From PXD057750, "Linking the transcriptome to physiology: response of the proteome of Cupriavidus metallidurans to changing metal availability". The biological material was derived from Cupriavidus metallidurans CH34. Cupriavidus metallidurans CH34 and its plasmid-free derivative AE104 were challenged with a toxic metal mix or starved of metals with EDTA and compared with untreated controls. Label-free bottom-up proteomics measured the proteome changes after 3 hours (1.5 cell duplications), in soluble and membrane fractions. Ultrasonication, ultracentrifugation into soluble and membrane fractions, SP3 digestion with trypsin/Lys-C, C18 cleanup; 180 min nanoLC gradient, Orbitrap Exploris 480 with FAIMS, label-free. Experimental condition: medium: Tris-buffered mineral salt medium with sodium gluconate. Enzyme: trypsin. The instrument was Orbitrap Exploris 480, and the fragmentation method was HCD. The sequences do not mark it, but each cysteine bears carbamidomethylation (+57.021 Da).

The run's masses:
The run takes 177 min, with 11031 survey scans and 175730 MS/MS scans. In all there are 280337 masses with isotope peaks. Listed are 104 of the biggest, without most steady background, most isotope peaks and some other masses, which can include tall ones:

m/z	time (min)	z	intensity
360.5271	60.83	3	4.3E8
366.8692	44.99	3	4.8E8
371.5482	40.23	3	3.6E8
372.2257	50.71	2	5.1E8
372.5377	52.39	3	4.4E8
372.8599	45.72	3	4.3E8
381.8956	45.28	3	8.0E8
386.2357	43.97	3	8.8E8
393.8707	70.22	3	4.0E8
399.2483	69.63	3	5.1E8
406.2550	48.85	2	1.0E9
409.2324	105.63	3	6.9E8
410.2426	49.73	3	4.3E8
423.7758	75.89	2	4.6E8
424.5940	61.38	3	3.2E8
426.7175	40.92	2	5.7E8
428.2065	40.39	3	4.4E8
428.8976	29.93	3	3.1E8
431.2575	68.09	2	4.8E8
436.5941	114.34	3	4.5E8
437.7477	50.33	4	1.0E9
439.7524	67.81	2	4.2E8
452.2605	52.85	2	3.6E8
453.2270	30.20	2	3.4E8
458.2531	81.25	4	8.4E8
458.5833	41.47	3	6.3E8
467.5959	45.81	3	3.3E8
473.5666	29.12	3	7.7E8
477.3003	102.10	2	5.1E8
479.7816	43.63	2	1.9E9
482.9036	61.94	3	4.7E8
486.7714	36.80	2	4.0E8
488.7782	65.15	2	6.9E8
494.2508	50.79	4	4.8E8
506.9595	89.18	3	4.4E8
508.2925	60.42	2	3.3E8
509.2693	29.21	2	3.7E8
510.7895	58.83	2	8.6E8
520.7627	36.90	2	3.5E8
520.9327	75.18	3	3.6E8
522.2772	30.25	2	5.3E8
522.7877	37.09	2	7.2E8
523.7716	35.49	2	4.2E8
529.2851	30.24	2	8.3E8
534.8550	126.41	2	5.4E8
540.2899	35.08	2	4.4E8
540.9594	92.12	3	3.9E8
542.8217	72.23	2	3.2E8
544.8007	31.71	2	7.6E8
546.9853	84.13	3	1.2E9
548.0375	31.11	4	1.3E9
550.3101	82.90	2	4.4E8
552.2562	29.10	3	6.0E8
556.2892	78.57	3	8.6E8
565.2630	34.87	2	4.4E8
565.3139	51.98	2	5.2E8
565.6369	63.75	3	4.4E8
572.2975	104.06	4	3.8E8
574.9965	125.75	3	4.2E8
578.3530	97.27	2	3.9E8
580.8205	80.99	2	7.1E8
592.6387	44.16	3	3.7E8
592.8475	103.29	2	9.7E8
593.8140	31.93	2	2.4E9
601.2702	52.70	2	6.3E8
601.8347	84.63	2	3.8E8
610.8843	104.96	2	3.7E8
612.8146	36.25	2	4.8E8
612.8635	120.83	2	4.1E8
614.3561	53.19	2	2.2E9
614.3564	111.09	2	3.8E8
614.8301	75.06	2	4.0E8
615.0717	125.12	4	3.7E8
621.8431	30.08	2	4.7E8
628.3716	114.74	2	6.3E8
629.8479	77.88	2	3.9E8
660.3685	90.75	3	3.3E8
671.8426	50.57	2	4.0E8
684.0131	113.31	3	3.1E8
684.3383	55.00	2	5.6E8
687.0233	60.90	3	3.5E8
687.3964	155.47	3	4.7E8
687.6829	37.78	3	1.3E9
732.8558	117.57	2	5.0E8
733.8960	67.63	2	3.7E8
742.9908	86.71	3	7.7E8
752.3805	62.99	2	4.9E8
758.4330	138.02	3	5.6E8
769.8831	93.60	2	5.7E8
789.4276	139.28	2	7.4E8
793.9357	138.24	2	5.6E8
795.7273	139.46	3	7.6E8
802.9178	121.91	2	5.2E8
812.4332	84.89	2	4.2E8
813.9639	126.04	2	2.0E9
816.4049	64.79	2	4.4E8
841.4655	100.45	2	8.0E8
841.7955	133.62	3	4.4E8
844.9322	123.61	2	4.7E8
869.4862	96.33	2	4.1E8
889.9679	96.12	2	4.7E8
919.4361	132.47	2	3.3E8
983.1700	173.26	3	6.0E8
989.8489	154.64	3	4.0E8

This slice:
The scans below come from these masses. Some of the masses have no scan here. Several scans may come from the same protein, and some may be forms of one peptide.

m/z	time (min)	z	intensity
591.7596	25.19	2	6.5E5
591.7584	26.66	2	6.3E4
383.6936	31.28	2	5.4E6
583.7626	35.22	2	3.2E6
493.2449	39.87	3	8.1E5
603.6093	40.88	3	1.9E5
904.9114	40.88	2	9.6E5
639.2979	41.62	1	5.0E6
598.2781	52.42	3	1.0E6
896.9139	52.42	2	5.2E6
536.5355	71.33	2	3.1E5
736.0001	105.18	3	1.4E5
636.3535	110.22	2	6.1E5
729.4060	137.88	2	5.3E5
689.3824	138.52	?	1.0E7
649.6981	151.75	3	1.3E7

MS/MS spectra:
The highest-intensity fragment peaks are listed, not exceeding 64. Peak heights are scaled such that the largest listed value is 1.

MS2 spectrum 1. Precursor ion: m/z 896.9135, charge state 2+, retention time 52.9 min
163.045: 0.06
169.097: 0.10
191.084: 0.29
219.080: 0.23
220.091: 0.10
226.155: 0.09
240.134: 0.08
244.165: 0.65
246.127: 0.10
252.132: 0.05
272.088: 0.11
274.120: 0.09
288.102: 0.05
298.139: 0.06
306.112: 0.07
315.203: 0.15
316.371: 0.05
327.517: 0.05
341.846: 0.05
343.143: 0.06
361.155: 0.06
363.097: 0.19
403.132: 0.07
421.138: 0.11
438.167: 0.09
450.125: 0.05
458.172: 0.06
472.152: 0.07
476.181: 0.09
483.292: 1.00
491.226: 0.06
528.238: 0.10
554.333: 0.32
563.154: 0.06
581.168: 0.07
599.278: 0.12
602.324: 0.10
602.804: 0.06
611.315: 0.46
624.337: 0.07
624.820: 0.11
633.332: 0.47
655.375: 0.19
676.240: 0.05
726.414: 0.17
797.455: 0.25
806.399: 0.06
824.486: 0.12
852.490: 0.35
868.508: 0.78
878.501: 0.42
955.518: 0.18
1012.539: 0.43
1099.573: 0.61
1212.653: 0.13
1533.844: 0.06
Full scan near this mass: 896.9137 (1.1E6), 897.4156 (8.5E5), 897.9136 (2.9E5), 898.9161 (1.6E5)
Proposed peptide: SMSDCLSGSAAATAPAAPK
Conf.: secure, 99%
Protein: Phosphate starvation-inducible protein PsiF (Rmet_0298, Q1LRP2)
Peak identities:
163.045: 0.06 (?)
169.097: 0.10 (internal-AP)
191.084: 0.29 (a2)
219.080: 0.23 (b2)
220.091: 0.10 (?)
226.155: 0.09 (y2-H2O)
240.134: 0.08 (internal-APA)
244.165: 0.65 (y2)
246.127: 0.10 (internal-CL-CO)
252.132: 0.05 (?)
272.088: 0.11 (?)
274.120: 0.09 (internal-CL)
288.102: 0.05 (b3-H2O)
298.139: 0.06 (?)
306.112: 0.07 (b3)
315.203: 0.15 (y3)
316.371: 0.05 (?)
327.517: 0.05 (?)
341.846: 0.05 (?)
343.143: 0.06 (internal-CLS-H2O)
361.155: 0.06 (internal-CLS)
363.097: 0.19 (internal-SDC)
403.132: 0.07 (b4-H2O)
421.138: 0.11 (b4)
438.167: 0.09 (?)
450.125: 0.05 (?)
458.172: 0.06 (?)
472.152: 0.07 (?)
476.181: 0.09 (internal-SDCL)
483.292: 1.00 (y5)
491.226: 0.06 (?)
528.238: 0.10 (?)
554.333: 0.32 (y6)
563.154: 0.06 (b5-H2O)
581.168: 0.07 (b5)
599.278: 0.12 (?)
602.324: 0.10 (?)
602.804: 0.06 (?)
611.315: 0.46 (?)
624.337: 0.07 (?)
624.820: 0.11 (?)
633.332: 0.47 (?)
655.375: 0.19 (y7)
676.240: 0.05 (b6-H2O)
726.414: 0.17 (y8)
797.455: 0.25 (y9)
806.399: 0.06 (?)
824.486: 0.12 (?)
852.490: 0.35 (?)
868.508: 0.78 (?)
878.501: 0.42 (?)
955.518: 0.18 (y11)
1012.539: 0.43 (y12)
1099.573: 0.61 (y13)
1212.653: 0.13 (y14)
1533.844: 0.06 (?)

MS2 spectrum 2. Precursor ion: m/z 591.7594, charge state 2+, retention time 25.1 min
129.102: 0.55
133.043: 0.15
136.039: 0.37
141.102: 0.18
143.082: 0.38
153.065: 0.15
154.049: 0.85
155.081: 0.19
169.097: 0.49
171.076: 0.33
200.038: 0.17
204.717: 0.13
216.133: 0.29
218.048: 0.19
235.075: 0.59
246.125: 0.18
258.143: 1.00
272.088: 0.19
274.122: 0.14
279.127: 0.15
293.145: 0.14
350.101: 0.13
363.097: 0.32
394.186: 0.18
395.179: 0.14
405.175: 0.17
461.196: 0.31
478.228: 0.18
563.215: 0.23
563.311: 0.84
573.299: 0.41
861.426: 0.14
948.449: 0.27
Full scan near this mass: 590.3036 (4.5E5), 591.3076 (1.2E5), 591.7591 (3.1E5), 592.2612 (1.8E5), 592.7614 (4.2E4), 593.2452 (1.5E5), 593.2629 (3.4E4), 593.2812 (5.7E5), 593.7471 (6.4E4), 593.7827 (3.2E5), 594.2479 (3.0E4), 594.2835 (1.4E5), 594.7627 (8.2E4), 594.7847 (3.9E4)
Proposed peptide: SM(+15.99)SDCLSKPAA
Conf.: probable, 90%
Protein: Phosphate starvation-inducible protein PsiF (Rmet_0298, Q1LRP2)
Peak identities:
129.102: 0.55 (?)
133.043: 0.15 (imm(C(cam)))
136.039: 0.37 (?)
141.102: 0.18 (?)
143.082: 0.38 (y2-H2O)
153.065: 0.15 (?)
154.049: 0.85 (?)
155.081: 0.19 (?)
169.097: 0.49 (?)
171.076: 0.33 (b2-CH4SO)
200.038: 0.17 (?)
204.717: 0.13 (?)
216.133: 0.29 (?)
218.048: 0.19 (?)
235.075: 0.59 (b2)
246.125: 0.18 (?)
258.143: 1.00 (y3)
272.088: 0.19 (?)
274.122: 0.14 (?)
279.127: 0.15 (?)
293.145: 0.14 (?)
350.101: 0.13 (?)
363.097: 0.32 (?)
394.186: 0.18 (?)
395.179: 0.14 (?)
405.175: 0.17 (?)
461.196: 0.31 (?)
478.228: 0.18 (?)
563.215: 0.23 (?)
563.311: 0.84 (?)
573.299: 0.41 (?)
861.426: 0.14 (y8)
948.449: 0.27 (y9)

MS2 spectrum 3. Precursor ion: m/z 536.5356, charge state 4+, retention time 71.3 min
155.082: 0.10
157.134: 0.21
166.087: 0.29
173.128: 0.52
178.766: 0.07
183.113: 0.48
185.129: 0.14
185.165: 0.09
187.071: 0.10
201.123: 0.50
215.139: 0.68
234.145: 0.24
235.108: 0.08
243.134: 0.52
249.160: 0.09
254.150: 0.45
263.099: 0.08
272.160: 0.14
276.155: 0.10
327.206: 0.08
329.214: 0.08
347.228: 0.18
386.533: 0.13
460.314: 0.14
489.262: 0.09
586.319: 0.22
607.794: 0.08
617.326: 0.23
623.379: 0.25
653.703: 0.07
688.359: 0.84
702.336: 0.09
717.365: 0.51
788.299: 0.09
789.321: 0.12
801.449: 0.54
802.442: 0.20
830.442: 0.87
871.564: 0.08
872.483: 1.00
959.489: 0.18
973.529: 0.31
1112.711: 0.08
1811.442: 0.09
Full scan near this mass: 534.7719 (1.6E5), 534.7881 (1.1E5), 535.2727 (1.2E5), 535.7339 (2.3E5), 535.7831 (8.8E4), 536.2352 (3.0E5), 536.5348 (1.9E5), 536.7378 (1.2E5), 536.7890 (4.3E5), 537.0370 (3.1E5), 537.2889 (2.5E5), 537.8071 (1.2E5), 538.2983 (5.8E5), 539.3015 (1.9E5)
Proposed peptide: no confident match

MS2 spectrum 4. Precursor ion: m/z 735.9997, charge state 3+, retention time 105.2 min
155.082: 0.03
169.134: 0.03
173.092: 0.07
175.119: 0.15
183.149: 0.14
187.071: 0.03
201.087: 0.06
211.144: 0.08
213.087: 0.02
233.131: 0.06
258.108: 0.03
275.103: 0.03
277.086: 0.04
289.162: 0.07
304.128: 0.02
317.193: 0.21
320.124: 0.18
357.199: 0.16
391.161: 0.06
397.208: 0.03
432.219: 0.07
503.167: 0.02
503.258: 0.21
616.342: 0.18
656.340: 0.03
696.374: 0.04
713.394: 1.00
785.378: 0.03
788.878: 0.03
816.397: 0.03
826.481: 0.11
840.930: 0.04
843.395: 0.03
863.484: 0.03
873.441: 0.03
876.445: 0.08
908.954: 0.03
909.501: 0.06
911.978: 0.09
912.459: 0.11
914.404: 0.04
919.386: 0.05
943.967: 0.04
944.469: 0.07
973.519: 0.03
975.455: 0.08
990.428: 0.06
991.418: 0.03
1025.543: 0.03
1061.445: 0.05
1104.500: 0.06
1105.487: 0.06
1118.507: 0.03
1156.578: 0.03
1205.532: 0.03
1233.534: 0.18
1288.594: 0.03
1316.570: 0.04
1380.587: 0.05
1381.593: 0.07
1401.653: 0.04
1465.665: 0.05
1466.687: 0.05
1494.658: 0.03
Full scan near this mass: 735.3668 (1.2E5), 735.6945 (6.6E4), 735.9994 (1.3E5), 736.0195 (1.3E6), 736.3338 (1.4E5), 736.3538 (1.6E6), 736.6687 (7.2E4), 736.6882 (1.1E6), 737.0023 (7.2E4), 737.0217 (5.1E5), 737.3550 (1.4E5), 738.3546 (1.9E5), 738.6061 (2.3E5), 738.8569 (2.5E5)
Proposed peptide: AEGEQDGPEHMYFVLVDGGR
Conf.: probable, 90%
Protein: 4Fe-4S ferredoxin, iron-sulfur binding protein (Rmet_1207, Q1LP33)
Peak identities:
155.082: 0.03 (?)
169.134: 0.03 (?)
173.092: 0.07 (a2)
175.119: 0.15 (y1)
183.149: 0.14 (?)
187.071: 0.03 (?)
201.087: 0.06 (b2)
211.144: 0.08 (?)
213.087: 0.02 (?)
233.131: 0.06 (?)
258.108: 0.03 (b3)
275.103: 0.03 (?)
277.086: 0.04 (?)
289.162: 0.07 (y3)
304.128: 0.02 (?)
317.193: 0.21 (?)
320.124: 0.18 (?)
357.199: 0.16 (?)
391.161: 0.06 (?)
397.208: 0.03 (?)
432.219: 0.07 (?)
503.167: 0.02 (?)
503.258: 0.21 (y5)
616.342: 0.18 (y6)
656.340: 0.03 (?)
696.374: 0.04 (?)
713.394: 1.00 (?)
785.378: 0.03 (?)
788.878: 0.03 (y14++)
816.397: 0.03 (?)
826.481: 0.11 (?)
840.930: 0.04 (?)
843.395: 0.03 (?)
863.484: 0.03 (?)
873.441: 0.03 (?)
876.445: 0.08 (?)
908.954: 0.03 (?)
909.501: 0.06 (?)
911.978: 0.09 (?)
912.459: 0.11 (?)
914.404: 0.04 (?)
919.386: 0.05 (?)
943.967: 0.04 (?)
944.469: 0.07 (?)
973.519: 0.03 (?)
975.455: 0.08 (?)
990.428: 0.06 (?)
991.418: 0.03 (?)
1025.543: 0.03 (y9)
1061.445: 0.05 (?)
1104.500: 0.06 (?)
1105.487: 0.06 (?)
1118.507: 0.03 (?)
1156.578: 0.03 (y10)
1205.532: 0.03 (?)
1233.534: 0.18 (?)
1288.594: 0.03 (?)
1316.570: 0.04 (?)
1380.587: 0.05 (?)
1381.593: 0.07 (?)
1401.653: 0.04 (?)
1465.665: 0.05 (?)
1466.687: 0.05 (?)
1494.658: 0.03 (?)
Probable co-eluting peptide: DGFAALREDEEM(+15.99)LPLADAAR, 3+, precursor 736.02. Ions: y3 317.19, b3 320.12, b4 391.16, y4 432.22, y7 713.39, y8 826.48, y9 973.52, b9 975.46, b10 1104.50, b11 1233.53

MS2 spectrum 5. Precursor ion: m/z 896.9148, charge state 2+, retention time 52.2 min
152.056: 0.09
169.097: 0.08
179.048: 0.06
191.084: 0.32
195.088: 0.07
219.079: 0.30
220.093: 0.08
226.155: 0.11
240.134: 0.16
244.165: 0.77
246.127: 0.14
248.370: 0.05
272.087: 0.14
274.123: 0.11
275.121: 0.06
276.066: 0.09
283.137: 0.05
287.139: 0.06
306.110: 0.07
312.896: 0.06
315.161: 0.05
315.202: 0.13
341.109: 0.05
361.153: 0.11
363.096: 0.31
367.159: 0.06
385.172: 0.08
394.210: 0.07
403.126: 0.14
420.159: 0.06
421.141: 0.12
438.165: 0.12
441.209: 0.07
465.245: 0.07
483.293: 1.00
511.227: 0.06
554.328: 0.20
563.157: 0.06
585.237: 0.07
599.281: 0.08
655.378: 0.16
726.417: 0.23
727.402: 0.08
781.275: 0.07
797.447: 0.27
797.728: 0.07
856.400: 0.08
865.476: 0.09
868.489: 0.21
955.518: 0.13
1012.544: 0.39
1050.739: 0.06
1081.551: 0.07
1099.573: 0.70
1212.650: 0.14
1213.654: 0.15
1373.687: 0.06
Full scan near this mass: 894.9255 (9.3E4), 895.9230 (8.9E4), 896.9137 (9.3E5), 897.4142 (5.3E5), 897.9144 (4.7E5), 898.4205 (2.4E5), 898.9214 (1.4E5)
Same precursor as scan 1. Shared peaks include scan 1's y6, y7, y8, y9, y11, y12, y13 and y14.
Proposed peptide: SMSDCLSGSAAATAPAAPK
Conf.: secure, 99%
Protein: Phosphate starvation-inducible protein PsiF (Rmet_0298, Q1LRP2)
Peak identities:
152.056: 0.09 (?)
169.097: 0.08 (internal-AP)
179.048: 0.06 (?)
191.084: 0.32 (a2)
195.088: 0.07 (?)
219.079: 0.30 (b2)
220.093: 0.08 (?)
226.155: 0.11 (y2-H2O)
240.134: 0.16 (internal-APA)
244.165: 0.77 (y2)
246.127: 0.14 (internal-CL-CO)
248.370: 0.05 (?)
272.087: 0.14 (?)
274.123: 0.11 (internal-CL)
275.121: 0.06 (?)
276.066: 0.09 (internal-DC)
283.137: 0.05 (?)
287.139: 0.06 (?)
306.110: 0.07 (b3)
312.896: 0.06 (?)
315.161: 0.05 (?)
315.202: 0.13 (y3)
341.109: 0.05 (?)
361.153: 0.11 (internal-CLS)
363.096: 0.31 (internal-SDC)
367.159: 0.06 (?)
385.172: 0.08 (?)
394.210: 0.07 (?)
403.126: 0.14 (b4-H2O)
420.159: 0.06 (?)
421.141: 0.12 (b4)
438.165: 0.12 (?)
441.209: 0.07 (?)
465.245: 0.07 (?)
483.293: 1.00 (y5)
511.227: 0.06 (?)
554.328: 0.20 (y6)
563.157: 0.06 (b5-H2O)
585.237: 0.07 (?)
599.281: 0.08 (?)
655.378: 0.16 (y7)
726.417: 0.23 (y8)
727.402: 0.08 (?)
781.275: 0.07 (b7)
797.447: 0.27 (y9)
797.728: 0.07 (?)
856.400: 0.08 (?)
865.476: 0.09 (?)
868.489: 0.21 (y10)
955.518: 0.13 (y11)
1012.544: 0.39 (y12)
1050.739: 0.06 (?)
1081.551: 0.07 (y13-H2O)
1099.573: 0.70 (y13)
1212.650: 0.14 (y14)
1213.654: 0.15 (y14 13C)
1373.687: 0.06 (?)

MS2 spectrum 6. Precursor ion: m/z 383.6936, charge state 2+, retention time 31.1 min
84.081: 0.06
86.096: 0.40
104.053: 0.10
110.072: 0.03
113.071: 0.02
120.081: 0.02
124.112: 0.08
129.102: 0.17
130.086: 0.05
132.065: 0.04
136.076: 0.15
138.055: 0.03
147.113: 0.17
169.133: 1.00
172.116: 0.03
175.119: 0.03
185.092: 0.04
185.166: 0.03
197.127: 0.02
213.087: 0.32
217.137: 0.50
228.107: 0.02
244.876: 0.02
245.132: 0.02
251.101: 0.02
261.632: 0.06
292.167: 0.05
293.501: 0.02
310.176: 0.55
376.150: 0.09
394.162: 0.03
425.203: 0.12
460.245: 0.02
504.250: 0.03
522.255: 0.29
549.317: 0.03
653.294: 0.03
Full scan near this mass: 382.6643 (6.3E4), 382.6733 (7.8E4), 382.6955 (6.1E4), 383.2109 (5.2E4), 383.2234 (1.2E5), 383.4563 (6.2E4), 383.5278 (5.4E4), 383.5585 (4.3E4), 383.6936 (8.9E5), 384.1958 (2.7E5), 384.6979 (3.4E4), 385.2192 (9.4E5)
Proposed peptide: no confident match

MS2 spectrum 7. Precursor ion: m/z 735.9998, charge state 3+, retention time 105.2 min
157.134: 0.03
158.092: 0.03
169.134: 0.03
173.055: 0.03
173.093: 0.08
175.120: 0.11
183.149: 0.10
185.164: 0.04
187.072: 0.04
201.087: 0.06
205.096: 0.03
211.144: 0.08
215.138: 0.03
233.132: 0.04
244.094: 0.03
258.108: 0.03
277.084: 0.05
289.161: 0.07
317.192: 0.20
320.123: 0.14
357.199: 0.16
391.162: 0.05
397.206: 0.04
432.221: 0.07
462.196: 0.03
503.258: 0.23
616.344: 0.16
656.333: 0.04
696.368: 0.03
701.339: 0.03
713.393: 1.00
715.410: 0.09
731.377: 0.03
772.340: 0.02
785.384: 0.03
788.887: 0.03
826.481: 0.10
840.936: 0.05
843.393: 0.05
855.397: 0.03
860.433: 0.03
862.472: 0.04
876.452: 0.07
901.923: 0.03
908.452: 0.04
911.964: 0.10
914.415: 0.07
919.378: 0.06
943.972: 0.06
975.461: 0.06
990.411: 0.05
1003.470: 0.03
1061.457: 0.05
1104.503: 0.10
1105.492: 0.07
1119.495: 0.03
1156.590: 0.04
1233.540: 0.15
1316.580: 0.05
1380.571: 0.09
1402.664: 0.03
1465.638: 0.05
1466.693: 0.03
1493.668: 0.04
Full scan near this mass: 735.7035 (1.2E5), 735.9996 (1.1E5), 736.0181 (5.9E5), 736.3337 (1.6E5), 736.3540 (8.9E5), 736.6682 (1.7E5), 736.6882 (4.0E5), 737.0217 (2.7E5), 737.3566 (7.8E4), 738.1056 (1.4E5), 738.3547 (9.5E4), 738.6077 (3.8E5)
The same precursor as scan 4 and at about the same time. The peaks in common include scan 4's b2, b3, y1, y3, y5, y6, y10 and y14++.
Proposed peptide: AEGEQDGPEHMYFVLVDGGR
Conf.: secure, 99%
Protein: 4Fe-4S ferredoxin, iron-sulfur binding protein (Rmet_1207, Q1LP33)
Peak identities:
157.134: 0.03 (?)
158.092: 0.03 (y1-NH3)
169.134: 0.03 (?)
173.055: 0.03 (?)
173.093: 0.08 (a2)
175.120: 0.11 (y1)
183.149: 0.10 (?)
185.164: 0.04 (?)
187.072: 0.04 (?)
201.087: 0.06 (b2)
205.096: 0.03 (?)
211.144: 0.08 (?)
215.138: 0.03 (?)
233.132: 0.04 (?)
244.094: 0.03 (?)
258.108: 0.03 (b3)
277.084: 0.05 (?)
289.161: 0.07 (y3)
317.192: 0.20 (?)
320.123: 0.14 (?)
357.199: 0.16 (?)
391.162: 0.05 (?)
397.206: 0.04 (?)
432.221: 0.07 (?)
462.196: 0.03 (?)
503.258: 0.23 (y5)
616.344: 0.16 (y6)
656.333: 0.04 (?)
696.368: 0.03 (?)
701.339: 0.03 (?)
713.393: 1.00 (?)
715.410: 0.09 (y7)
731.377: 0.03 (?)
772.340: 0.02 (?)
785.384: 0.03 (?)
788.887: 0.03 (y14++)
826.481: 0.10 (?)
840.936: 0.05 (?)
843.393: 0.05 (?)
855.397: 0.03 (?)
860.433: 0.03 (?)
862.472: 0.04 (y8)
876.452: 0.07 (?)
901.923: 0.03 (b16++)
908.452: 0.04 (?)
911.964: 0.10 (?)
914.415: 0.07 (?)
919.378: 0.06 (?)
943.972: 0.06 (?)
975.461: 0.06 (?)
990.411: 0.05 (?)
1003.470: 0.03 (y18++)
1061.457: 0.05 (?)
1104.503: 0.10 (?)
1105.492: 0.07 (?)
1119.495: 0.03 (?)
1156.590: 0.04 (y10)
1233.540: 0.15 (?)
1316.580: 0.05 (?)
1380.571: 0.09 (?)
1402.664: 0.03 (?)
1465.638: 0.05 (?)
1466.693: 0.03 (?)
1493.668: 0.04 (?)
Probable co-eluting peptide: DGFAALREDEEM(+15.99)LPLADAAR, 3+, precursor 736.02. Ions: b2 173.06, y3 317.19, b3 320.12, b4 391.16, y4 432.22, b5 462.20, y7 713.39, y8 826.48, b8 860.43, b9 975.46, b10 1104.50, b11 1233.54, b12 1380.57, b13 1493.67

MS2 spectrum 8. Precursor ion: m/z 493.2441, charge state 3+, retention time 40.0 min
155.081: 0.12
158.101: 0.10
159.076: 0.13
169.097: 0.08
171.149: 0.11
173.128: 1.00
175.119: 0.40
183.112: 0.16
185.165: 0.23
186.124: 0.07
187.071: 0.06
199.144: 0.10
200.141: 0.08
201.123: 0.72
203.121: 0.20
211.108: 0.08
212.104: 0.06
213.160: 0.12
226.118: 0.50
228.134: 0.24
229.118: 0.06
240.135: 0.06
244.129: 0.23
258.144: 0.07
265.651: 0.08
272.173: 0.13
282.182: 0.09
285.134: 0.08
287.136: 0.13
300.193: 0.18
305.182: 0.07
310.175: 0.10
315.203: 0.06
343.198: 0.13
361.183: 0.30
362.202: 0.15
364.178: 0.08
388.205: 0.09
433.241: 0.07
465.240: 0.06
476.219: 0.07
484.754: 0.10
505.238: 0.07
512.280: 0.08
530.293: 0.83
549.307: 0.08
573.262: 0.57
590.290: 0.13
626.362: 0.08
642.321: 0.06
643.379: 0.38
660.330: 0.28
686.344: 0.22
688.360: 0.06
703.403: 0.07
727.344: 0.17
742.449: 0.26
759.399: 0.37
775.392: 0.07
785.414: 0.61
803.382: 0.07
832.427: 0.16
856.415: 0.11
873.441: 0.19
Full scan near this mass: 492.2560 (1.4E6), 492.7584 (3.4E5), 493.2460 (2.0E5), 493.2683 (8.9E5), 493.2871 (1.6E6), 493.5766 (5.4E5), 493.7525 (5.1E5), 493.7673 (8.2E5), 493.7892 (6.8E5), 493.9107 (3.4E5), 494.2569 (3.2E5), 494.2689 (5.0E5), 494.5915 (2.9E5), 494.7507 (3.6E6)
Proposed peptide: unassigned
Several fragments fit a peptide of similar m/z: GSVVLPAGTGK, 2+, precursor 493.29. Ions: b3 244.13, y3 305.18, b4 343.20, y4 362.20, y5 433.24, y6 530.29, y7 643.38, y8 742.45

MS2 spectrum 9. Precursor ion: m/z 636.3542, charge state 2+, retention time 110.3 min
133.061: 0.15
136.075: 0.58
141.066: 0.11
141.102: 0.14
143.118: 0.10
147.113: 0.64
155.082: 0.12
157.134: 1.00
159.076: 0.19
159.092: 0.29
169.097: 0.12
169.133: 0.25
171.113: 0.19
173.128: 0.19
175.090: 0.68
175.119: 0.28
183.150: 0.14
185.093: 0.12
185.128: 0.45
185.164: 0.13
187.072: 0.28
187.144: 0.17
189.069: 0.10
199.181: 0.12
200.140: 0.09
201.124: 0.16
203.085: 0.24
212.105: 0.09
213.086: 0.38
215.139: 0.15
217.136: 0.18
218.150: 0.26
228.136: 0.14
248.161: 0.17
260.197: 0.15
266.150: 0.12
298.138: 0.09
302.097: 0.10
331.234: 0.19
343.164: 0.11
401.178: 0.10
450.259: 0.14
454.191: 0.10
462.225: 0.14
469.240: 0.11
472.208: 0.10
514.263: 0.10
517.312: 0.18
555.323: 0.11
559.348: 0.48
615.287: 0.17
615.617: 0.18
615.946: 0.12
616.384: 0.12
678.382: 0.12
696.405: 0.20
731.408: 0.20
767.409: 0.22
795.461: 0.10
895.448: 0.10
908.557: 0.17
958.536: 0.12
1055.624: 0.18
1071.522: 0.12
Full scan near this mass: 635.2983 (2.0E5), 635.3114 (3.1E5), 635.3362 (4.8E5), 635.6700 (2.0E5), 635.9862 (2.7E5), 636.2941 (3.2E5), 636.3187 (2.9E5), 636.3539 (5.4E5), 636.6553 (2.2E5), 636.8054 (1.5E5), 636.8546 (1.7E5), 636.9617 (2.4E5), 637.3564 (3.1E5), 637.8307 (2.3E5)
Proposed peptide: ALENLDVWLAK
Conf.: secure, 99%
Protein: 4Fe-4S ferredoxin, iron-sulfur binding protein (Rmet_1207, Q1LP33)
Peak identities:
133.061: 0.15 (?)
136.075: 0.58 (?)
141.066: 0.11 (?)
141.102: 0.14 (?)
143.118: 0.10 (?)
147.113: 0.64 (y1)
155.082: 0.12 (?)
157.134: 1.00 (a2)
159.076: 0.19 (?)
159.092: 0.29 (imm(W))
169.097: 0.12 (?)
169.133: 0.25 (?)
171.113: 0.19 (?)
173.128: 0.19 (?)
175.090: 0.68 (?)
175.119: 0.28 (?)
183.150: 0.14 (?)
185.093: 0.12 (?)
185.128: 0.45 (b2)
185.164: 0.13 (?)
187.072: 0.28 (?)
187.144: 0.17 (?)
189.069: 0.10 (?)
199.181: 0.12 (?)
200.140: 0.09 (y2-H2O)
201.124: 0.16 (y2-NH3)
203.085: 0.24 (?)
212.105: 0.09 (?)
213.086: 0.38 (?)
215.139: 0.15 (?)
217.136: 0.18 (?)
218.150: 0.26 (y2)
228.136: 0.14 (?)
248.161: 0.17 (?)
260.197: 0.15 (?)
266.150: 0.12 (?)
298.138: 0.09 (?)
302.097: 0.10 (?)
331.234: 0.19 (y3)
343.164: 0.11 (internal-NLD)
401.178: 0.10 (internal-DVW)
450.259: 0.14 (?)
454.191: 0.10 (?)
462.225: 0.14 (?)
469.240: 0.11 (?)
472.208: 0.10 (?)
514.263: 0.10 (internal-LDVW)
517.312: 0.18 (y4)
555.323: 0.11 (?)
559.348: 0.48 (?)
615.287: 0.17 (?)
615.617: 0.18 (?)
615.946: 0.12 (?)
616.384: 0.12 (y5)
678.382: 0.12 (?)
696.405: 0.20 (?)
731.408: 0.20 (y6)
767.409: 0.22 (?)
795.461: 0.10 (?)
895.448: 0.10 (?)
908.557: 0.17 (?)
958.536: 0.12 (y8)
1055.624: 0.18 (?)
1071.522: 0.12 (?)

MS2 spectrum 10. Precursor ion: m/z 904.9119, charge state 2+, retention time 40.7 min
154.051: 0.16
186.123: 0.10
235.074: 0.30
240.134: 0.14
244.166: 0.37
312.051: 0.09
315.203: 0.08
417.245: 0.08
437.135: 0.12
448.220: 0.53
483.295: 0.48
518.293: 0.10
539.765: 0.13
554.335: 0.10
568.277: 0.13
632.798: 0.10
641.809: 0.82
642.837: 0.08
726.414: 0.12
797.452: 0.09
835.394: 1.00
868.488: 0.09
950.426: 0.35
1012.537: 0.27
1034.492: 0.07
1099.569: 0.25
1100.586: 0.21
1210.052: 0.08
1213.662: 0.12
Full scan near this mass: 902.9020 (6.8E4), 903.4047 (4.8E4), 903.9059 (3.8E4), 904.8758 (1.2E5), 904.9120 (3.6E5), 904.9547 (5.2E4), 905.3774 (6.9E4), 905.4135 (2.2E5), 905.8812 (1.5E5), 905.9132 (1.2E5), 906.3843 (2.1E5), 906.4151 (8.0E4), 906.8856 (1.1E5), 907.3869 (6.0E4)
Against scan 5, the neutral mass is about 15.99 Da heavier. Shared peaks include that scan's y3, y5, y6, y8, y9, y10, y12 and y13. Moved by the same mass: that scan's b2 to 235.07, b4 to 437.14.
Proposed peptide: SM(+15.99)SDCLSGSAAATAPAAPK
Conf.: secure, 99%
Protein: Phosphate starvation-inducible protein PsiF (Rmet_0298, Q1LRP2)
Peak identities:
154.051: 0.16 (?)
186.123: 0.10 (?)
235.074: 0.30 (b2)
240.134: 0.14 (internal-APA)
244.166: 0.37 (y2)
312.051: 0.09 (?)
315.203: 0.08 (y3)
417.245: 0.08 (?)
437.135: 0.12 (b4)
448.220: 0.53 (?)
483.295: 0.48 (y5)
518.293: 0.10 (?)
539.765: 0.13 (?)
554.335: 0.10 (y6)
568.277: 0.13 (?)
632.798: 0.10 (?)
641.809: 0.82 (?)
642.837: 0.08 (?)
726.414: 0.12 (y8)
797.452: 0.09 (y9)
835.394: 1.00 (?)
868.488: 0.09 (y10)
950.426: 0.35 (?)
1012.537: 0.27 (y12)
1034.492: 0.07 (?)
1099.569: 0.25 (y13)
1100.586: 0.21 (?)
1210.052: 0.08 (?)
1213.662: 0.12 (?)

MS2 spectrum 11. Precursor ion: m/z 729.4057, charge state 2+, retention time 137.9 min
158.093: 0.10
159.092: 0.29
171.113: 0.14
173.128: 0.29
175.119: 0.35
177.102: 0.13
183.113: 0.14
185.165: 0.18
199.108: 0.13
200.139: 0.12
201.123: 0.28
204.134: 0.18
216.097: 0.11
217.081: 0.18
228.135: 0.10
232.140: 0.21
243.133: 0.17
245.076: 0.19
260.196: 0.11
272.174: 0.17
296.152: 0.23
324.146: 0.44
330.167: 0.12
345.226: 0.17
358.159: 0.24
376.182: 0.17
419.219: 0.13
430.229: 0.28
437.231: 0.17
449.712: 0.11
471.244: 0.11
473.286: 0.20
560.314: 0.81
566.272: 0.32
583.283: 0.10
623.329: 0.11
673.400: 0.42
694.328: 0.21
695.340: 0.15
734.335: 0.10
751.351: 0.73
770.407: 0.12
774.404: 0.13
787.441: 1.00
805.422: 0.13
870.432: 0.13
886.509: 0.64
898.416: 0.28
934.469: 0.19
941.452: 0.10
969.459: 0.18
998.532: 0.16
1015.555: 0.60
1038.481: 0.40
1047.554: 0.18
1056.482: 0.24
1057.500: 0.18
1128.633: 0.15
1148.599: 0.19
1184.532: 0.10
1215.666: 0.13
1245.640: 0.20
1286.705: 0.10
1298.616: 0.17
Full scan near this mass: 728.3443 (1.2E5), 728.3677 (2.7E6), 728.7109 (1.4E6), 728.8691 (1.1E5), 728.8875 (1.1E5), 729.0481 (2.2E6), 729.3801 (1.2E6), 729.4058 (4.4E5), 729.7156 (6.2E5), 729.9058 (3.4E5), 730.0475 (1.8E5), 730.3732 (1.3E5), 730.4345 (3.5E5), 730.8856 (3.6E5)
Proposed peptide: VLPTLEDLATVMR
Conf.: probable, 90%
Protein: 4Fe-4S ferredoxin, iron-sulfur binding protein (Rmet_1207, Q1LP33)
Peak identities:
158.093: 0.10 (y1-NH3)
159.092: 0.29 (?)
171.113: 0.14 (?)
173.128: 0.29 (?)
175.119: 0.35 (y1)
177.102: 0.13 (?)
183.113: 0.14 (?)
185.165: 0.18 (a2)
199.108: 0.13 (?)
200.139: 0.12 (?)
201.123: 0.28 (?)
204.134: 0.18 (?)
216.097: 0.11 (?)
217.081: 0.18 (?)
228.135: 0.10 (?)
232.140: 0.21 (?)
243.133: 0.17 (?)
245.076: 0.19 (?)
260.196: 0.11 (?)
272.174: 0.17 (?)
296.152: 0.23 (?)
324.146: 0.44 (?)
330.167: 0.12 (?)
345.226: 0.17 (?)
358.159: 0.24 (?)
376.182: 0.17 (?)
419.219: 0.13 (?)
430.229: 0.28 (?)
437.231: 0.17 (?)
449.712: 0.11 (?)
471.244: 0.11 (?)
473.286: 0.20 (?)
560.314: 0.81 (?)
566.272: 0.32 (?)
583.283: 0.10 (?)
623.329: 0.11 (y11++)
673.400: 0.42 (?)
694.328: 0.21 (?)
695.340: 0.15 (?)
734.335: 0.10 (?)
751.351: 0.73 (?)
770.407: 0.12 (?)
774.404: 0.13 (?)
787.441: 1.00 (?)
805.422: 0.13 (y7)
870.432: 0.13 (?)
886.509: 0.64 (?)
898.416: 0.28 (?)
934.469: 0.19 (y8)
941.452: 0.10 (?)
969.459: 0.18 (?)
998.532: 0.16 (?)
1015.555: 0.60 (?)
1038.481: 0.40 (?)
1047.554: 0.18 (y9)
1056.482: 0.24 (?)
1057.500: 0.18 (?)
1128.633: 0.15 (?)
1148.599: 0.19 (y10)
1184.532: 0.10 (?)
1215.666: 0.13 (?)
1245.640: 0.20 (y11)
1286.705: 0.10 (?)
1298.616: 0.17 (?)
Probable co-eluting peptide: HWIEQGFASLEVNLSQLGR, 3+, precursor 728.71. Ions: y2 232.14, b2 324.15, y3 345.23, b3 437.23, y4 473.29, y5 560.31, b4 566.27, y6 673.40, b5 694.33, b6 751.35, y7 787.44, y8 886.51, b7 898.42, b8 969.46, y9 1015.56, y10 1128.63, y11 1215.67, y12 1286.71, b11 1298.62

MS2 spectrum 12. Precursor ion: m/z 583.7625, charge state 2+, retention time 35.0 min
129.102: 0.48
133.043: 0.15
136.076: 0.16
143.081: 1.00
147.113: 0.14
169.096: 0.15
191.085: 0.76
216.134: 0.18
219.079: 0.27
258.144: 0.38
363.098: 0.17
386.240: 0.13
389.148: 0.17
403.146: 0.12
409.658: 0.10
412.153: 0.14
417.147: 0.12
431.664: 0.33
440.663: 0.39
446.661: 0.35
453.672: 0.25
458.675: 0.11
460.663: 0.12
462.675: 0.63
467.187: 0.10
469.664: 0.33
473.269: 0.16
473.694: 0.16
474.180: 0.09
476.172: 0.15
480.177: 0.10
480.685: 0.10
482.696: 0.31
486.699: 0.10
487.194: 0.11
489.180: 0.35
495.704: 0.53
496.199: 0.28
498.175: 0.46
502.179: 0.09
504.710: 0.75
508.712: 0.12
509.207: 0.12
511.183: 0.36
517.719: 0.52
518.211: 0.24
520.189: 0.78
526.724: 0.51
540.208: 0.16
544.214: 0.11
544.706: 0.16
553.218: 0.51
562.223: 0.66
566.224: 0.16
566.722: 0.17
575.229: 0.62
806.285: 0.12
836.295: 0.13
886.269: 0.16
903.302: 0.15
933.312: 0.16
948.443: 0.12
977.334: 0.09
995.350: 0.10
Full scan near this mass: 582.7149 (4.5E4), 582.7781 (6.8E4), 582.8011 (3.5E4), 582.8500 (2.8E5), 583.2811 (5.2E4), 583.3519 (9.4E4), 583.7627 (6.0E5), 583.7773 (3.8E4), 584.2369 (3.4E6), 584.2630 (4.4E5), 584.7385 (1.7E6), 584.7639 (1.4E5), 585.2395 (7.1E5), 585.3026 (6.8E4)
Relative to scan 2, the neutral mass is about 15.99 Da lighter. The peaks in common include scan 2's y3 and y9. Moved by the same mass: scan 2's b2 to 219.08.
Proposed peptide: SMSDCLSKPAA
Conf.: probable, 90%
Protein: Phosphate starvation-inducible protein PsiF (Rmet_0298, Q1LRP2)
Peak identities:
129.102: 0.48 (?)
133.043: 0.15 (imm(C(cam)))
136.076: 0.16 (?)
143.081: 1.00 (y2-H2O)
147.113: 0.14 (?)
169.096: 0.15 (?)
191.085: 0.76 (a2)
216.134: 0.18 (?)
219.079: 0.27 (b2)
258.144: 0.38 (y3)
363.098: 0.17 (?)
386.240: 0.13 (y4)
389.148: 0.17 (?)
403.146: 0.12 (?)
409.658: 0.10 (?)
412.153: 0.14 (?)
417.147: 0.12 (?)
431.664: 0.33 (?)
440.663: 0.39 (?)
446.661: 0.35 (?)
453.672: 0.25 (?)
458.675: 0.11 (?)
460.663: 0.12 (?)
462.675: 0.63 (?)
467.187: 0.10 (?)
469.664: 0.33 (?)
473.269: 0.16 (y5)
473.694: 0.16 (?)
474.180: 0.09 (?)
476.172: 0.15 (?)
480.177: 0.10 (?)
480.685: 0.10 (?)
482.696: 0.31 (?)
486.699: 0.10 (?)
487.194: 0.11 (?)
489.180: 0.35 (?)
495.704: 0.53 (?)
496.199: 0.28 (?)
498.175: 0.46 (?)
502.179: 0.09 (?)
504.710: 0.75 (?)
508.712: 0.12 (?)
509.207: 0.12 (?)
511.183: 0.36 (?)
517.719: 0.52 (?)
518.211: 0.24 (?)
520.189: 0.78 (?)
526.724: 0.51 (?)
540.208: 0.16 (?)
544.214: 0.11 (?)
544.706: 0.16 (?)
553.218: 0.51 (?)
562.223: 0.66 (?)
566.224: 0.16 (?)
566.722: 0.17 (?)
575.229: 0.62 (?)
806.285: 0.12 (?)
836.295: 0.13 (?)
886.269: 0.16 (?)
903.302: 0.15 (?)
933.312: 0.16 (?)
948.443: 0.12 (y9)
977.334: 0.09 (?)
995.350: 0.10 (?)

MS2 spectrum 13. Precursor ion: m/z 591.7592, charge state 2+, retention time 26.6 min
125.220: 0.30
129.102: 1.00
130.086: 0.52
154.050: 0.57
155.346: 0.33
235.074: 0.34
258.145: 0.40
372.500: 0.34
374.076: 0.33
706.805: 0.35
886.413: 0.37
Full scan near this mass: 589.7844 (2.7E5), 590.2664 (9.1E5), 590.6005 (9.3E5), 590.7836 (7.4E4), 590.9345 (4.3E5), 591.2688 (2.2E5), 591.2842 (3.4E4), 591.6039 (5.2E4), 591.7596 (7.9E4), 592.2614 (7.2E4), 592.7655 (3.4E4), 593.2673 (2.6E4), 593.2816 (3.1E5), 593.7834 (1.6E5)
Proposed peptide: SM(+15.99)SDCLSKPAA
Conf.: uncertain, 60%
Protein: Phosphate starvation-inducible protein PsiF (Rmet_0298, Q1LRP2), if the peptide is right
Peak identities:
125.220: 0.30 (?)
129.102: 1.00 (?)
130.086: 0.52 (?)
154.050: 0.57 (?)
155.346: 0.33 (?)
235.074: 0.34 (b2)
258.145: 0.40 (y3)
372.500: 0.34 (?)
374.076: 0.33 (?)
706.805: 0.35 (?)
886.413: 0.37 (?)

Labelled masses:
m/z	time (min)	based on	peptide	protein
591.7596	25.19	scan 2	SM(+15.99)SDCLSKPAA	Phosphate starvation-inducible protein PsiF (Q1LRP2)
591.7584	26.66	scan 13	SM(+15.99)SDCLSKPAA (uncertain)	Phosphate starvation-inducible protein PsiF (Q1LRP2), if the peptide is right
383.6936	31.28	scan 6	unknown	-
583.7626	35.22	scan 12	SMSDCLSKPAA	Phosphate starvation-inducible protein PsiF (Q1LRP2)
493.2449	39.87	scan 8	unknown	-
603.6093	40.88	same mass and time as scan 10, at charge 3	SM(+15.99)SDCLSGSAAATAPAAPK	Phosphate starvation-inducible protein PsiF (Q1LRP2)
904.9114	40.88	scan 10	SM(+15.99)SDCLSGSAAATAPAAPK	Phosphate starvation-inducible protein PsiF (Q1LRP2)
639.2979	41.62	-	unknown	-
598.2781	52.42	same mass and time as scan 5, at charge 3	SMSDCLSGSAAATAPAAPK	Phosphate starvation-inducible protein PsiF (Q1LRP2)
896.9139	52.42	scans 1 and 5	SMSDCLSGSAAATAPAAPK	Phosphate starvation-inducible protein PsiF (Q1LRP2)
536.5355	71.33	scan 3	unknown	-
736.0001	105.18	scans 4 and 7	AEGEQDGPEHMYFVLVDGGR	4Fe-4S ferredoxin, iron-sulfur binding protein (Q1LP33)
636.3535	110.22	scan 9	ALENLDVWLAK	4Fe-4S ferredoxin, iron-sulfur binding protein (Q1LP33)
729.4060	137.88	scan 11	VLPTLEDLATVMR	4Fe-4S ferredoxin, iron-sulfur binding protein (Q1LP33)
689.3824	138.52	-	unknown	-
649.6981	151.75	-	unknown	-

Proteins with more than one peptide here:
- Scans 1, 2, 5, 10 and 12: 2 peptides of Phosphate starvation-inducible protein PsiF (Rmet_0298, Q1LRP2). These scans cover residues 71-89 and 113-123 of its 123 residues. Scan 13 may belong here too.
- Scans 4, 7, 9 and 11: 3 peptides of 4Fe-4S ferredoxin, iron-sulfur binding protein (Rmet_1207, Q1LP33). These scans cover residues 59-69, 242-254 and 277-296 of its 470 residues.